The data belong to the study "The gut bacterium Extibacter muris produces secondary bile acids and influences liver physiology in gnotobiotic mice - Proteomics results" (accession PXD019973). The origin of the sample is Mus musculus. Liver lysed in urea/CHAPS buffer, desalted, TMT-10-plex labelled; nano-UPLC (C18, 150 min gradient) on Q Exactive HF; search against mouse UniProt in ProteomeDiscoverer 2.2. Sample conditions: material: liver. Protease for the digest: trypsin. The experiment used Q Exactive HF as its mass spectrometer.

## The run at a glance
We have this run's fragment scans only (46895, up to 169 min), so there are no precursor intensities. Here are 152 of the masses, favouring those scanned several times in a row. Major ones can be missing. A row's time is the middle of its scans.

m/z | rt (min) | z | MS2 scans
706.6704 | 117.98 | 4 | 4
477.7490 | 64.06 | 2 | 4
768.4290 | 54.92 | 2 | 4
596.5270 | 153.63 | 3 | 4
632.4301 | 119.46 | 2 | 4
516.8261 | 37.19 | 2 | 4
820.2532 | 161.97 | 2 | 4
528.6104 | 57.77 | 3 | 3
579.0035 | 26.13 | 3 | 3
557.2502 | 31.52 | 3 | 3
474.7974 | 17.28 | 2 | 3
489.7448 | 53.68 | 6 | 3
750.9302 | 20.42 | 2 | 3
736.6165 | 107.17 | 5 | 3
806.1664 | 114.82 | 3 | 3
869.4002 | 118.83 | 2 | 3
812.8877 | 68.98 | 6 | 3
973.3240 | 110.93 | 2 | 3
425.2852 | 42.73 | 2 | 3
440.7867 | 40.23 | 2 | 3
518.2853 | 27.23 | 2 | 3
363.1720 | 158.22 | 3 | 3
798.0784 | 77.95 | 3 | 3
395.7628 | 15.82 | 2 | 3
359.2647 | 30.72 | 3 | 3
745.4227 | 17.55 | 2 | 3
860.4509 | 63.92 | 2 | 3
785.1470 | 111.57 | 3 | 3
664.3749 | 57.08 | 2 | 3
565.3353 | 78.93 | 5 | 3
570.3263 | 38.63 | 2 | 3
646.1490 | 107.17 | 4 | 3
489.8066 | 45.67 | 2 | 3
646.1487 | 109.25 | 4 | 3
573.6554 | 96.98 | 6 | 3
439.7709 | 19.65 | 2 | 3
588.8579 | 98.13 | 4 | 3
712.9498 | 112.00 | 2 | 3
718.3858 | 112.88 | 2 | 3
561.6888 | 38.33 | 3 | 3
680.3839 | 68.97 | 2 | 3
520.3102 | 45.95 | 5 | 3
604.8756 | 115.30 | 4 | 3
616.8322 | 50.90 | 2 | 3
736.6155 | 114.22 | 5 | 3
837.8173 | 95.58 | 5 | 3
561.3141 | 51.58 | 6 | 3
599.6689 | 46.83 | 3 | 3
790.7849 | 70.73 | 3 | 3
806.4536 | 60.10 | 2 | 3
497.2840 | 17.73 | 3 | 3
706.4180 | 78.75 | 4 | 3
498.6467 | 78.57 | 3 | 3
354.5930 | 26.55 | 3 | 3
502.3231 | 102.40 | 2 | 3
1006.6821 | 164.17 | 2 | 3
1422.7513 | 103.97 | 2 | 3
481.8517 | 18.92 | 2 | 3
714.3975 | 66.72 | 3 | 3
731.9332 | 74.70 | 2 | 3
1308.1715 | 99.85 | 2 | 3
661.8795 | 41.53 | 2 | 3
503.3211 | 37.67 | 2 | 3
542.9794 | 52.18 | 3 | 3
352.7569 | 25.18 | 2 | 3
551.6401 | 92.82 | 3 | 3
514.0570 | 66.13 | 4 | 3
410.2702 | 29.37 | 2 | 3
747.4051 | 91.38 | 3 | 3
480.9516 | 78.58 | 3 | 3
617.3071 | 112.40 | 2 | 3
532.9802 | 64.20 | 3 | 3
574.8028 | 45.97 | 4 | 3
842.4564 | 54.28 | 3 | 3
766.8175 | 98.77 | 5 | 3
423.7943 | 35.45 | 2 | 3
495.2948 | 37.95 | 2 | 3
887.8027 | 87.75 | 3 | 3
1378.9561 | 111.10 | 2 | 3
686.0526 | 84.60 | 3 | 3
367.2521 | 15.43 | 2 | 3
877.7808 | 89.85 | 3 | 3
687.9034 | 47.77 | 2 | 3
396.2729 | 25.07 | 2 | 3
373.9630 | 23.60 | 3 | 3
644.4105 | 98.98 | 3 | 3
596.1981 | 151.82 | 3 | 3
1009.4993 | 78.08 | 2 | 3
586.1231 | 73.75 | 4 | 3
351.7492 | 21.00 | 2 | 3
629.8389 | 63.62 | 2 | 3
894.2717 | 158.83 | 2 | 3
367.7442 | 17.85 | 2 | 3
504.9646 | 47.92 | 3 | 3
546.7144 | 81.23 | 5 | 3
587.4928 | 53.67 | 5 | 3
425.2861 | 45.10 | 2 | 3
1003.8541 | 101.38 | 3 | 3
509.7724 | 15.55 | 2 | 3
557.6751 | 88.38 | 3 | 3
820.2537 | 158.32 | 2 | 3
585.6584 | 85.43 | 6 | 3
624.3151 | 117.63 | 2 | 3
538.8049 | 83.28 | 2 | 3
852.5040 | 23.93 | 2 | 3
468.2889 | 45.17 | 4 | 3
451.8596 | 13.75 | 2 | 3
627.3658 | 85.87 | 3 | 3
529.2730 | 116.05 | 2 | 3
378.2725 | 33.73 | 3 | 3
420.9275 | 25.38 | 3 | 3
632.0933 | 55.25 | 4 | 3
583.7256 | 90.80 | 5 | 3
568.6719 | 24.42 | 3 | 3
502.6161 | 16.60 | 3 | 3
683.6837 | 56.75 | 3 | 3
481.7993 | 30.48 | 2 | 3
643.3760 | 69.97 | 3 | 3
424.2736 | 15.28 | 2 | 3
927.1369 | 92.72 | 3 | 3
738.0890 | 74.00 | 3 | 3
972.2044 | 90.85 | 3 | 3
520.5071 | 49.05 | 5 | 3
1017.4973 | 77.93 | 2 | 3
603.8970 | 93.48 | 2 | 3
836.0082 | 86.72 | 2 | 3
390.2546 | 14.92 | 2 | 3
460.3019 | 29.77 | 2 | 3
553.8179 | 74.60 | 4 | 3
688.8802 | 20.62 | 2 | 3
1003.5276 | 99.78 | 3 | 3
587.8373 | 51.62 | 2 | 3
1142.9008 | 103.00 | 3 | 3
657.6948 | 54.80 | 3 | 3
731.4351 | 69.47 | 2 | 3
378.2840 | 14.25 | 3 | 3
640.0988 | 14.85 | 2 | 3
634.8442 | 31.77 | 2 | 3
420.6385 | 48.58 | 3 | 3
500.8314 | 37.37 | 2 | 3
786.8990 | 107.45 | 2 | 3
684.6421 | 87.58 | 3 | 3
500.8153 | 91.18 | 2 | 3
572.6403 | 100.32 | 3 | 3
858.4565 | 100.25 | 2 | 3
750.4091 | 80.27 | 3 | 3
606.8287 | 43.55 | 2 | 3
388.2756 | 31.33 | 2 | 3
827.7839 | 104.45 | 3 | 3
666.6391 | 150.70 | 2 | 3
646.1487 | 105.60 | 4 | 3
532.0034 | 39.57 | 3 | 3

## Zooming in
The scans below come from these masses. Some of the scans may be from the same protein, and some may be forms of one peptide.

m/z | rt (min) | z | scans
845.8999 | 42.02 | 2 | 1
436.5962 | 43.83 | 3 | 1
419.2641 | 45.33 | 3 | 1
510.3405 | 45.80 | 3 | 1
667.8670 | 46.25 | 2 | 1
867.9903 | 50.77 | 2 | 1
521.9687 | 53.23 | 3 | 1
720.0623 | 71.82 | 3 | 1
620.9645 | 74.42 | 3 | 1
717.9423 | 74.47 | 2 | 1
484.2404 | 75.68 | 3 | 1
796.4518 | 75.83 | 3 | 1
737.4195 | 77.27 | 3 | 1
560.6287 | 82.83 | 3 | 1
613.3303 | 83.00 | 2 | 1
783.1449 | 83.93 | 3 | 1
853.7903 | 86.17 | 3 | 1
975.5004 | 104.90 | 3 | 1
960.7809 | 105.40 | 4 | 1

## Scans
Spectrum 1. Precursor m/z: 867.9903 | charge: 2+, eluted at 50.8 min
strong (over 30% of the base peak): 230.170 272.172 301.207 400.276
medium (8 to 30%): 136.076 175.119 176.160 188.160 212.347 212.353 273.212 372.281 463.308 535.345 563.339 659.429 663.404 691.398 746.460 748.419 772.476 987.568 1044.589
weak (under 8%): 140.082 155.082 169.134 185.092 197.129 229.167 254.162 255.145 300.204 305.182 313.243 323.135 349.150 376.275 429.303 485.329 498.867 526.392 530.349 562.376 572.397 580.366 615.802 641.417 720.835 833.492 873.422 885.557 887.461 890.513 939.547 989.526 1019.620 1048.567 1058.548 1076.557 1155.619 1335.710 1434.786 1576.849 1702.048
Labelled peaks: tag ion 230.170; b1+ 301.207; b2+ 400.276; y4+ 659.429; b3+ 563.339; a1+ 273.212; b4+ 691.398; a2+ 372.281; y2+ 463.308; b5+ 748.419; y9+ 1044.589; imm Y 136.076; y8+ 987.568; a4+ 663.404; a3+ 535.345; y5+ 746.460; b9+ 1076.557; internal PV-CO 169.134; y11+ 1335.710; a9+ 1048.567; b8+ 989.526; internal GP 155.082; y4-H2O+ 641.417; y6+ 833.492; b9-H2O+ 1058.548; y3+ 562.376; internal SP 185.092; internal PV 197.129; y7+ 890.513; y12+ 1434.786; internal YQG 349.150
Suggested sequence: [TMT6plex]-AVYQGPGSSPVK[TMT6plex]S (high, 99%)
From: Catechol O-methyltransferase (Comt, O88587)

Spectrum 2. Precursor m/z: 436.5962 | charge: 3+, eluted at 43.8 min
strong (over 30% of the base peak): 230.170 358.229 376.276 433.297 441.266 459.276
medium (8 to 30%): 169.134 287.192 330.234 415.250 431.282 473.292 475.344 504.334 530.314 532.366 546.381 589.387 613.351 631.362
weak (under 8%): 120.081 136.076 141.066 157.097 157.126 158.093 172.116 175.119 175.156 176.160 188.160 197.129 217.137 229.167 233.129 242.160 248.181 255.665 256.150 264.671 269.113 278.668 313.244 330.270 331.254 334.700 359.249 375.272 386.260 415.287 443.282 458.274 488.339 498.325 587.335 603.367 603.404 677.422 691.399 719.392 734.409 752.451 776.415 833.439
Labelled peaks: b3+ 459.276; y1+ 376.276; tag ion 230.170; b3-H2O+ 441.266; b2+ 358.229; y4+ 589.387; a3+ 431.282; a2+ 330.234; y3+ 532.366; y2+ 475.344; b1+ 287.192; imm Y 136.076; a5+ 691.399; internal GV 157.097; b7+ 833.439; b5+ 719.392; y5+ 752.451; b6+ 776.415; y1-NH3+ 359.249
Suggested sequence: [TMT6plex]-GATPYGGVK[TMT6plex] (high, 99%)
From: Acetyl-CoA acetyltransferase, mitochondrial (Acat1, Q8QZT1)

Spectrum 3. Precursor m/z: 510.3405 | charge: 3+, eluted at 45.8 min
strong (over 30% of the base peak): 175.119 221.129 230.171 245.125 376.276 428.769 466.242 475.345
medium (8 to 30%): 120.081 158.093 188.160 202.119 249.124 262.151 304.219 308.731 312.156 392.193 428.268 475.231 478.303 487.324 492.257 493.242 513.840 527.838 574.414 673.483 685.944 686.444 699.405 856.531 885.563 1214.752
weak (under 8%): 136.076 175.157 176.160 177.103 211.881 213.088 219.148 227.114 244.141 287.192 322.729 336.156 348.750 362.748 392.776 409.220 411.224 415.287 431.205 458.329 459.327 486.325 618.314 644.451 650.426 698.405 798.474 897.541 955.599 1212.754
Labelled peaks: tag ion 230.171; b4++ 428.769; y1+ 376.276; y2+ 475.345; y4+ 673.483; b5++ 478.303; y6+ 885.563; b6++ 527.838; y3+ 574.414; b4+ 856.531; internal PDV 312.156; b1+ 287.192; b2++ 322.729; b2+ 644.451; b5+ 955.599; internal PDVV 411.224
Suggested sequence: [TMT6plex]-GK[TMT6plex]PDVVVK[TMT6plex] (high, 99%)
From: Acetyl-CoA acetyltransferase, mitochondrial (Acat1, Q8QZT1)

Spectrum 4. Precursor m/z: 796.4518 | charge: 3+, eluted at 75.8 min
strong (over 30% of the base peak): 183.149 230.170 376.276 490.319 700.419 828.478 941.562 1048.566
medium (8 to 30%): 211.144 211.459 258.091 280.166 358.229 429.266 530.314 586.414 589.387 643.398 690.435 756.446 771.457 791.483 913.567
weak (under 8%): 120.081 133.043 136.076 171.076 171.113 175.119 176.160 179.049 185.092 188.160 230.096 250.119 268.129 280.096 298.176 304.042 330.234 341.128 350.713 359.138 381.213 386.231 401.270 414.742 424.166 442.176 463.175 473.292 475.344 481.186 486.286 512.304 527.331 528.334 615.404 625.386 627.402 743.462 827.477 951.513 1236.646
Labelled peaks: b7+ 828.478; tag ion 230.170; b8+ 941.562; y2+ 490.319; y1+ 376.276; internal LP-CO 183.149; b5+ 700.419; y7+ 1048.566; b6+ 771.457; b3+ 530.314; internal PIS-H2O 280.166; b4+ 643.398; y3+ 589.387; b1+ 358.229; a8+ 913.567; y5+ 791.483; internal PC[Carbamidomethyl] 258.091; y4+ 690.435; b2+ 429.266; internal LP 211.144; internal PC[Carbamidomethyl]-CO 230.096; y6+ 951.513; b3-H2O+ 512.304; internal PIS 298.176; internal TPC[Carbamidomethyl] 359.138; y2-NH3+ 473.292; imm C(cam) 133.043; a6+ 743.462; a1+ 330.234; a4+ 615.404; y9+ 1236.646; b4-H2O+ 625.386; internal TPC[Carbamidomethyl]-H2O 341.128; a2+ 401.270; internal LG 171.113
Suggested sequence: [TMT6plex]-QATLGAGLPISTPC[Carbamidomethyl]TTVNK[TMT6plex] (high, 99%)
From: Acetyl-CoA acetyltransferase, mitochondrial (Acat1, Q8QZT1)

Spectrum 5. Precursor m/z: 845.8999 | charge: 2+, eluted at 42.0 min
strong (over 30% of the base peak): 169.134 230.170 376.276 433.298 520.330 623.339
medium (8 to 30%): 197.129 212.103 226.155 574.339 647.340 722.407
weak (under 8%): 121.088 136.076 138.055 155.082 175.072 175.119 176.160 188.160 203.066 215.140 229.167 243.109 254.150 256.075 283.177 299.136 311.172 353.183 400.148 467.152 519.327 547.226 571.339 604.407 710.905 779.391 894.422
Labelled peaks: no assignments
Suggested sequence: unassigned

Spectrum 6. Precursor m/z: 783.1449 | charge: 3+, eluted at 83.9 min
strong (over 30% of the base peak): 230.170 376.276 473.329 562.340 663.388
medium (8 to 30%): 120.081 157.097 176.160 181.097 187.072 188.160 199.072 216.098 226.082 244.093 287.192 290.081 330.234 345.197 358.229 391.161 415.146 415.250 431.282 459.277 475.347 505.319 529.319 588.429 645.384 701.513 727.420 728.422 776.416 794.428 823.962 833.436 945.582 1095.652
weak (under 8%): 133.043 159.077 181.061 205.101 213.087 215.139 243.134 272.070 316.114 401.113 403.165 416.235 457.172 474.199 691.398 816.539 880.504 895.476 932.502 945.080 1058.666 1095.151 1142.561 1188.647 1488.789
Compared with scan 2, the neutral mass is about 1039.65 Da heavier. The peaks in common include that scan's b1+, b2+, b3+, b6+, b7+, y1+ and y2+.
Labelled peaks: tag ion 230.170; y1+ 376.276; b12++ 823.962; b3+ 459.277; b2+ 358.229; y4+ 701.513; y2+ 475.347; a3+ 431.282; a2+ 330.234; b1+ 287.192; b9++ 645.384; b7+ 833.436; y6+ 945.582; y3+ 588.429; b6+ 776.416; y13++ 945.080; y5+ 816.539; b8+ 932.502; b13++ 880.504; y7+ 1058.666
Suggested sequence: [TMT6plex]-GATPYGGVK[TMT6plex]LEDLIVK[TMT6plex] (high, 99%)
From: Acetyl-CoA acetyltransferase, mitochondrial (Acat1, Q8QZT1)

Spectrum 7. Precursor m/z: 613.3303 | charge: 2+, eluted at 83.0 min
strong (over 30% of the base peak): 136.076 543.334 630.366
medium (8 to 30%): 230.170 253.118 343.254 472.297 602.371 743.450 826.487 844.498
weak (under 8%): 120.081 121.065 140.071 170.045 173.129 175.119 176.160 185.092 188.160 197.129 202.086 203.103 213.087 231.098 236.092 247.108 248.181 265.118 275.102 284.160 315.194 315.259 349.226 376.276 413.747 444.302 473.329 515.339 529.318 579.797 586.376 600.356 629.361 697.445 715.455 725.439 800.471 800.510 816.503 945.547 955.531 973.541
Labelled peaks: imm Y 136.076; b4+ 630.366; b3+ 543.334; b2+ 472.297; tag ion 230.170; b6-H2O+ 826.487; b5+ 743.450; b1+ 343.254; a4+ 602.371; y2+ 253.118; b6+ 844.498; a5+ 715.455; b5-H2O+ 725.439; a1+ 315.259; a3+ 515.339; internal TE 231.098; a2+ 444.302; b7+ 973.541; internal TE-CO 203.103; internal TE-H2O 213.087; b7-H2O+ 955.531; a7+ 945.547; a6+ 816.503
Suggested sequence: [TMT6plex]-LEASITEYA (high, 99%)
From: Thioredoxin (Txn, P10639)

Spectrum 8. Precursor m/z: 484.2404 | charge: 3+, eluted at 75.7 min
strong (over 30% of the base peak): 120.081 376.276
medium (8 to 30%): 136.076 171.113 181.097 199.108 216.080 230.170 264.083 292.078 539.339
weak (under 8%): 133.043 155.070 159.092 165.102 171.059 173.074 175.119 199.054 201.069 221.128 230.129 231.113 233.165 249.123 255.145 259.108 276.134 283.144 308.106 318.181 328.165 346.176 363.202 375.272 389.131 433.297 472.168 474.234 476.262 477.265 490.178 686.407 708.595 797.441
Labelled peaks: imm F 120.081; y1+ 376.276; imm Y 136.076; y2+ 539.339; tag ion 230.170; a2+ 264.083; b2+ 292.078; internal PT-H2O 181.097; internal PT 199.108; internal PT-CO 171.113; y3+ 686.407; internal PTF-H2O 328.165; b4-H2O+ 472.168; internal FQ 276.134; a1+ 133.043; internal TF-H2O 231.113; internal PTFQ 474.234; b4+ 490.178; internal PTF 346.176; internal TF-CO 221.128; b3+ 389.131; y4-NH3+ 797.441; internal TF 249.123
Suggested sequence: C[Carbamidomethyl]MPTFQFYK[TMT6plex] (high, 99%)
From: Thioredoxin (Txn, P10639)

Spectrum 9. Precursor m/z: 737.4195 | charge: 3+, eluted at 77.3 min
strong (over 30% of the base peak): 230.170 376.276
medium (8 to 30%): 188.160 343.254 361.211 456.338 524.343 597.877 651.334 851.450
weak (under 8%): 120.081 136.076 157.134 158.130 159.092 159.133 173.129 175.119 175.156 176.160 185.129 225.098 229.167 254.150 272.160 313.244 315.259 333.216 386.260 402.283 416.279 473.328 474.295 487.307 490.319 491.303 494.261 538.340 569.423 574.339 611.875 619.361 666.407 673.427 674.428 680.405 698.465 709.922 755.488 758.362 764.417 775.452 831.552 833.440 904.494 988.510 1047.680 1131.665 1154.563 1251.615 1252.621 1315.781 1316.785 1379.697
Labelled peaks: tag ion 230.170; y1+ 376.276; b1+ 361.211; y5+ 851.450; y3+ 651.334; b2+ 474.295; b5++ 538.340; a1+ 333.216; imm F 120.081; y4+ 764.417; b3++ 416.279; b3+ 831.552; y9+ 1379.697; b6++ 611.875; y2+ 491.303; b7++ 680.405; y6+ 988.510; y5-H2O+ 833.440
Suggested sequence: [TMT6plex]-MIK[TMT6plex]PFFHSLC[Carbamidomethyl]DK[TMT6plex] (high, 99%)
From: Thioredoxin (Txn, P10639)

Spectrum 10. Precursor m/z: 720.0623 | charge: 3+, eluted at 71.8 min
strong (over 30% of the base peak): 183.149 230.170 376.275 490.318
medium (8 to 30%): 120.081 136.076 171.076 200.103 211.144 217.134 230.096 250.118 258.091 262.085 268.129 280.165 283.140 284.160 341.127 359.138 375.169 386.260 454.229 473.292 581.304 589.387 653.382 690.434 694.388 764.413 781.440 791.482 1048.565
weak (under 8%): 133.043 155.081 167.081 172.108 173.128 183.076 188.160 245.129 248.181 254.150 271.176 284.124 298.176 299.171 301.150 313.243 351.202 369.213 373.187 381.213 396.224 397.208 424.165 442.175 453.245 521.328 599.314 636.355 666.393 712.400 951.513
Compared with scan 4, this peptide measures about 229.17 Da lighter. The peaks in common include scan 4's y1+, y2+, y3+, y4+, y5+, y6+ and y7+. Moved by the same mass: that scan's b2+ to 200.103, b3+ to 301.150, b7+ to 599.314, b8+ to 712.400.
Labelled peaks: y2+ 490.318; tag ion 230.170; y1+ 376.275; internal LP-CO 183.149; y3+ 589.387; internal C[Carbamidomethyl]T 262.085; y4+ 690.434; internal PC[Carbamidomethyl] 258.091; y5+ 791.482; internal PC[Carbamidomethyl]-CO 230.096; y2-NH3+ 473.292; internal PIS-H2O 280.165; b7-H2O+ 581.304; y7+ 1048.565; internal LP 211.144; b3-H2O+ 283.140; b8-H2O+ 694.388; b5-NH3+ 454.229; b2+ 200.103; internal TPC[Carbamidomethyl] 359.138; internal TPC[Carbamidomethyl]-H2O 341.127; internal LGAG 299.171; b8+ 712.400; y6+ 951.513; internal PIS 298.176; b5-H2O+ 453.245; imm C(cam) 133.043; b7+ 599.314; b4-H2O+ 396.224; b2-NH3+ 183.076; a2+ 172.108; b3+ 301.150; b3-NH3+ 284.124; b4-NH3+ 397.208
Suggested sequence: QATLGAGLPISTPC[Carbamidomethyl]TTVNK[TMT6plex] (high, 99%)
From: Acetyl-CoA acetyltransferase, mitochondrial (Acat1, Q8QZT1)

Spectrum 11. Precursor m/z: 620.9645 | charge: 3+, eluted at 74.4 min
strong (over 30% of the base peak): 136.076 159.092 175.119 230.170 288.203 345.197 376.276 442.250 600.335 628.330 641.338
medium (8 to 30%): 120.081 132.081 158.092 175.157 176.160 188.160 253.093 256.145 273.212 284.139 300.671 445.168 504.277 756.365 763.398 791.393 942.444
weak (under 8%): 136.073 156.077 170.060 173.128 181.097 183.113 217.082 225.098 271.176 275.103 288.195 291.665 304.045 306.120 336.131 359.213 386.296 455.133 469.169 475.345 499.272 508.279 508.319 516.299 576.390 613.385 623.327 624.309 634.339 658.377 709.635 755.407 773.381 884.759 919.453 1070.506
Labelled peaks: imm Y 136.076; tag ion 230.170; b1+ 345.197; imm W 159.092; b3+ 628.330; a3+ 600.335; y5+ 641.338; y2+ 288.203; y1+ 175.119; b2+ 442.250; internal DH 253.093; a4+ 763.398; y4+ 504.277; internal PW 284.139; b4+ 791.393; y1-NH3+ 158.092; y6+ 756.365; internal PW-CO 256.145; y7+ 942.444; internal HS 225.098; b5+ 919.453; y2-NH3+ 271.176; internal DHSE 469.169; internal SE 217.082; y8+ 1070.506; y5-H2O+ 623.327; y5-NH3+ 624.309; b4-H2O+ 773.381
Suggested sequence: [TMT6plex]-DPWYQWDHSELR (high, 99%)
From: NADH dehydrogenase [ubiquinone] 1 beta subcomplex subunit 8, mitochondrial (Ndufb8, Q9D6J5)

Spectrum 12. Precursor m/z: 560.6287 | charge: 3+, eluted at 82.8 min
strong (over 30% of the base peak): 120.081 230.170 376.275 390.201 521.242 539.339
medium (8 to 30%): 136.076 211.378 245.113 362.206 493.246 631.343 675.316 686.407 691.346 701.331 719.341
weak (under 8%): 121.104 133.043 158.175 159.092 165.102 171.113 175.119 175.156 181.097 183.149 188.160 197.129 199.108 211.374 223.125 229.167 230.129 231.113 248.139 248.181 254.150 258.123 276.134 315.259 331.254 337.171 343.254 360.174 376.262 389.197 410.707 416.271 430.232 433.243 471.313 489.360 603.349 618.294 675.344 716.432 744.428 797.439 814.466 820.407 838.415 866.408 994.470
Relative to scan 8, the neutral mass is about 229.16 Da heavier. Recurring here: that scan's y1+, y2+ and y3+. Shifted by that mass: scan 8's b2+ to 521.242, b3+ to 618.294, b4+ to 719.341.
Labelled peaks: imm F 120.081; b1+ 390.201; y1+ 376.275; b2+ 521.242; tag ion 230.170; y2+ 539.339; b4+ 719.341; b4-H2O+ 701.331; y3+ 686.407; imm Y 136.076; a2+ 493.246; a4+ 691.346; a1+ 362.206; y4-NH3+ 797.439; b3+ 618.294; internal FQ 276.134; a5+ 838.415; b5+ 866.408; internal PT-CO 171.113; imm C(cam) 133.043; b6+ 994.470; internal PT-H2O 181.097; y4+ 814.466; internal FQ-CO 248.139; internal PT 199.108
Suggested sequence: [TMT6plex]-C[Carbamidomethyl]MPTFQFYK[TMT6plex] (high, 99%)
From: Thioredoxin (Txn, P10639)

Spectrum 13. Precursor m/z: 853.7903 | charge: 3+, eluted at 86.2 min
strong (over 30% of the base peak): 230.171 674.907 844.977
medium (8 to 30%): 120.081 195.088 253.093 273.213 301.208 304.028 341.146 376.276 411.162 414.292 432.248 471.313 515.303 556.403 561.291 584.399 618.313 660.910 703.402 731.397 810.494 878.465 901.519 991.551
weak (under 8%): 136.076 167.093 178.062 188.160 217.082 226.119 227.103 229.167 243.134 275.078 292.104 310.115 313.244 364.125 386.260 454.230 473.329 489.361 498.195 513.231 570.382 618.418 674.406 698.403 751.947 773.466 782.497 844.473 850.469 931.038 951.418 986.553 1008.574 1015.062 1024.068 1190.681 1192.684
Labelled peaks: tag ion 230.171; b12++ 844.977; b8++ 674.907; b5+ 731.397; b4+ 618.313; b6+ 878.465; b1+ 301.208; internal HD 253.093; b3+ 561.291; a5+ 703.402; internal GH 195.088; internal PGAD 341.146; imm F 120.081; a1+ 273.213; b2+ 432.248; b7+ 991.551; internal TGHD 411.162; b13++ 901.519; internal GH-CO 167.093; internal GHD 310.115; y4+ 513.231; b16++ 1024.068; a6+ 850.469; internal FIK[TMT6plex] 618.418; b10++ 751.947; b15-H2O++ 986.553; internal PGADL 454.230; internal PGA 226.119; b16-H2O++ 1015.062; y2-H2O+ 243.134
Suggested sequence: [TMT6plex]-AMEGIFIK[TMT6plex]PGADLSTGHDEL (high, 99%)
From: Stromal cell-derived factor 2-like protein 1 (Sdf2l1, Q9ESP1)

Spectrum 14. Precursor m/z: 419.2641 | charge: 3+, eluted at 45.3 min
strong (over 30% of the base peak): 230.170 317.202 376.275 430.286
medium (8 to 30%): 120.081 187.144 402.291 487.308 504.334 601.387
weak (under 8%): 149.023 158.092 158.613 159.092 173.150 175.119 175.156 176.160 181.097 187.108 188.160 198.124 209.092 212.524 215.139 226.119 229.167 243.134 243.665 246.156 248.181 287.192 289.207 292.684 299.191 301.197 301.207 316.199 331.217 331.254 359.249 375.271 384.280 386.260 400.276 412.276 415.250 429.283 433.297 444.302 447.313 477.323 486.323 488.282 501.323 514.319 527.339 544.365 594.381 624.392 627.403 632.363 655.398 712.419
Labelled peaks: b2+ 430.286; b1+ 317.202; y1+ 376.275; tag ion 230.170; y3+ 601.387; a2+ 402.291; y2+ 504.334; y2-NH3+ 487.308; internal PQ 226.119; a1+ 289.207; b2-H2O+ 412.276; y3++ 301.197; b4+ 655.398; a4+ 627.403; y3-NH3++ 292.684; y4-NH3+ 712.419; internal PQ-CO 198.124; y2-H2O+ 486.323; b3+ 527.339; y1-NH3+ 359.249
Suggested sequence: [TMT6plex]-SLPQPQK[TMT6plex] (high, 99%)
From: Hemopexin (Hpx, Q91X72)

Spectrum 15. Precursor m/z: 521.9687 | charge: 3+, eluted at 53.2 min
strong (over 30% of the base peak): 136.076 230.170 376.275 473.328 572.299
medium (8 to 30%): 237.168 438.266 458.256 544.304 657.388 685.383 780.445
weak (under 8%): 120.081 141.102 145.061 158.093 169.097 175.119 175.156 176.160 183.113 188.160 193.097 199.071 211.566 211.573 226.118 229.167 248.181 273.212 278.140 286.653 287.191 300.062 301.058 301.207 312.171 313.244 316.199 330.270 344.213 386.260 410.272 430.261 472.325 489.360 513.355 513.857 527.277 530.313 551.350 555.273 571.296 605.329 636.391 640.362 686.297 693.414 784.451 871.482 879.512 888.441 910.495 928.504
Labelled peaks: b4+ 572.299; y2+ 473.328; tag ion 230.170; imm Y 136.076; y1+ 376.275; b5+ 685.383; b3+ 458.256; a4+ 544.304; a5+ 657.388; y5+ 780.445; y2++ 237.168; b2+ 344.213; a3+ 430.261; b6+ 784.451; b1+ 287.191; y3+ 636.391; b4-NH3+ 555.273; y4+ 693.414; b8+ 928.504; b7+ 871.482; internal SG 145.061; b8-H2O+ 910.495; y6+ 879.512
Suggested sequence: [TMT6plex]-GGNNLVSGYPK[TMT6plex] (high, 99%)
From: Hemopexin (Hpx, Q91X72)

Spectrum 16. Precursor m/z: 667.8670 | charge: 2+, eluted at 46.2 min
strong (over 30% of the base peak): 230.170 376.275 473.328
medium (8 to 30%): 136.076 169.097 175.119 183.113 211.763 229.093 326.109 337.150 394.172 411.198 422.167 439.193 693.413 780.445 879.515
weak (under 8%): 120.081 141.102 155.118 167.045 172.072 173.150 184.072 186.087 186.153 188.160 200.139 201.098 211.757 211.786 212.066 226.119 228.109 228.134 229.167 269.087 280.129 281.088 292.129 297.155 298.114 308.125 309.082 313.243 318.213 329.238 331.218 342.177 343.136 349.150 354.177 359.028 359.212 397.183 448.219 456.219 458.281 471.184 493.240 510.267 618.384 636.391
Against scan 15, the neutral mass is about 229.16 Da lighter. Shared peaks include that scan's y1+, y2+, y3+, y4+, y5+ and y6+. Moved by the same mass: scan 15's b3+ to 229.093, b4+ to 343.136, b5+ to 456.219.
Labelled peaks: y2+ 473.328; tag ion 230.170; y1+ 376.275; y5+ 780.445; b3+ 229.093; b4-NH3+ 326.109; imm Y 136.076; b5-NH3+ 439.193; y4+ 693.413; y6+ 879.515; y3+ 636.391; b3-NH3+ 212.066; internal NL-CO 200.139; b4+ 343.136; b5+ 456.219; internal NL 228.134; internal NNL 342.177; y3-H2O+ 618.384; internal SGY 308.125; internal GN 172.072; a3+ 201.098
Suggested sequence: GGNNLVSGYPK[TMT6plex] (high, 99%)
From: Hemopexin (Hpx, Q91X72)

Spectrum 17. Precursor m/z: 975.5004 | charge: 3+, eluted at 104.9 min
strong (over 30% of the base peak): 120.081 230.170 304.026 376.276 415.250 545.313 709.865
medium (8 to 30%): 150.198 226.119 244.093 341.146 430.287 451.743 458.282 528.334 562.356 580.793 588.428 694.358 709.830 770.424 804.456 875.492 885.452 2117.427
Labelled peaks: y1+ 376.276; tag ion 230.170; b3+ 545.313; imm F 120.081; b5+ 770.424; b6+ 885.452; b2+ 458.282; y2+ 562.356; internal QD 244.093; y5+ 875.492; y4+ 804.456; a2+ 430.287; internal PQD 341.146; internal PQ 226.119
Suggested sequence: [TMT6plex]-DLSPQDQFNLIEFSGEANQWK[TMT6plex] (fairly high, 90%)
From: Inter alpha-trypsin inhibitor, heavy chain 4 (Itih4, A6X935)

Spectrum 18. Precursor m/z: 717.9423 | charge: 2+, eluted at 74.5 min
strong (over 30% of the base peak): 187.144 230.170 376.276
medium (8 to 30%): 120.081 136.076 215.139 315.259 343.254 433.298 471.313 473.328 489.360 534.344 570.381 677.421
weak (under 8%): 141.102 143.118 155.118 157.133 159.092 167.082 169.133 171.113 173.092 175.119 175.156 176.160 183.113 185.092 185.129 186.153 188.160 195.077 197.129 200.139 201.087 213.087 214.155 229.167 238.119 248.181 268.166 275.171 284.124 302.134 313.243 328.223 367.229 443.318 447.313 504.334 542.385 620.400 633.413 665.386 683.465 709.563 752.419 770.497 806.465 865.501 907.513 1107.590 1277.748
Labelled peaks: tag ion 230.170; y1+ 376.276; b2+ 471.313; b1+ 343.254; a1+ 315.259; b3+ 570.381; y2+ 433.298; y3+ 534.344; y5+ 752.419; b4+ 683.465; y6+ 865.501; a3+ 542.385; y4+ 665.386; b5+ 770.497; a2+ 443.318
Suggested sequence: [TMT6plex]-IQVLSMTGK[TMT6plex] (high, 99%)
From: Mitochondrial ornithine transporter 1 (Slc25a15, Q9WVD5)

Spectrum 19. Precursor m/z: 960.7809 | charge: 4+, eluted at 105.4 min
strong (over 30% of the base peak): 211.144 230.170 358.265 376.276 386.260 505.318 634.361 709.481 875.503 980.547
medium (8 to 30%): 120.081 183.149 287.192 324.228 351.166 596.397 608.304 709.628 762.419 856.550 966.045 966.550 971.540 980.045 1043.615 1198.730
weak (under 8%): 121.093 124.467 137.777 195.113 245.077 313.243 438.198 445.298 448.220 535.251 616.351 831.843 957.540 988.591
Labelled peaks: tag ion 230.170; b2+ 386.260; y1+ 376.276; y2+ 505.318; internal PI 211.144; a2+ 358.265; b5+ 709.481; b14++ 13C 980.547; y3+ 634.361; y5+ 875.503; b4+ 596.397; internal PI-CO 183.149; y4+ 762.419; internal PII 324.228; b14++ 980.045; b1+ 287.192; imm F 120.081; y8+ 1198.730; b14-NH3++ 971.540; b6+ 856.550; internal SK[TMT6plex] 445.298; internal DE 245.077; y6+ 988.591; y3-H2O+ 616.351; internal PP 195.113
Suggested sequence: [TMT6plex]-GVPIIFADELDDSK[TMT6plex]PPPSSSMPLILQEEK[TMT6plex] (fairly high, 90%)
From: Dystroglycan 1 (Dag1, Q62165)

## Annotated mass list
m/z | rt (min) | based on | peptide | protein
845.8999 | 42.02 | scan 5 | not assigned | -
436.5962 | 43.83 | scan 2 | [TMT6plex]-GATPYGGVK[TMT6plex] | Acat1
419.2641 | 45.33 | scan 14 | [TMT6plex]-SLPQPQK[TMT6plex] | Hpx
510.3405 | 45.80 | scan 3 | [TMT6plex]-GK[TMT6plex]PDVVVK[TMT6plex] | Acat1
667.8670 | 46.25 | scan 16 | GGNNLVSGYPK[TMT6plex] | Hpx
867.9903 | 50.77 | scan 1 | [TMT6plex]-AVYQGPGSSPVK[TMT6plex]S | Comt
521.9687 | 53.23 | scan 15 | [TMT6plex]-GGNNLVSGYPK[TMT6plex] | Hpx
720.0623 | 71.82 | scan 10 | QATLGAGLPISTPC[Carbamidomethyl]TTVNK[TMT6plex] | Acat1
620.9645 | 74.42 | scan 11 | [TMT6plex]-DPWYQWDHSELR | Ndufb8
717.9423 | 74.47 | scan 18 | [TMT6plex]-IQVLSMTGK[TMT6plex] | Slc25a15
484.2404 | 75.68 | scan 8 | C[Carbamidomethyl]MPTFQFYK[TMT6plex] | Txn
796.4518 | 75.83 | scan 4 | [TMT6plex]-QATLGAGLPISTPC[Carbamidomethyl]TTVNK[TMT6plex] | Acat1
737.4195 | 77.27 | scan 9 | [TMT6plex]-MIK[TMT6plex]PFFHSLC[Carbamidomethyl]DK[TMT6plex] | Txn
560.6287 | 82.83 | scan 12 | [TMT6plex]-C[Carbamidomethyl]MPTFQFYK[TMT6plex] | Txn
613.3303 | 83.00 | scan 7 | [TMT6plex]-LEASITEYA | Txn
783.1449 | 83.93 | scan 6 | [TMT6plex]-GATPYGGVK[TMT6plex]LEDLIVK[TMT6plex] | Acat1
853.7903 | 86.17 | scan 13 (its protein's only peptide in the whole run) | [TMT6plex]-AMEGIFIK[TMT6plex]PGADLSTGHDEL | Sdf2l1 (rests on one peptide)
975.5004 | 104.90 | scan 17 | [TMT6plex]-DLSPQDQFNLIEFSGEANQWK[TMT6plex] | Itih4
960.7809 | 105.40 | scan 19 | [TMT6plex]-GVPIIFADELDDSK[TMT6plex]PPPSSSMPLILQEEK[TMT6plex] | Dag1

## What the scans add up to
- Scans 2, 3, 4, 6 and 10: 4 peptides of Acetyl-CoA acetyltransferase, mitochondrial (Acat1, Q8QZT1). These scans cover residues 103-121, 163-178 and 241-248 of its 424 residues.
- Scans 7, 8, 9 and 12: 3 peptides of Thioredoxin (Txn, P10639). These scans cover residues 37-48, 73-81 and 97-105 of its 105 residues.
- Scans 14, 15 and 16: 2 peptides of Hemopexin (Hpx, Q91X72). These scans cover residues 331-341 and 445-451 of its 460 residues.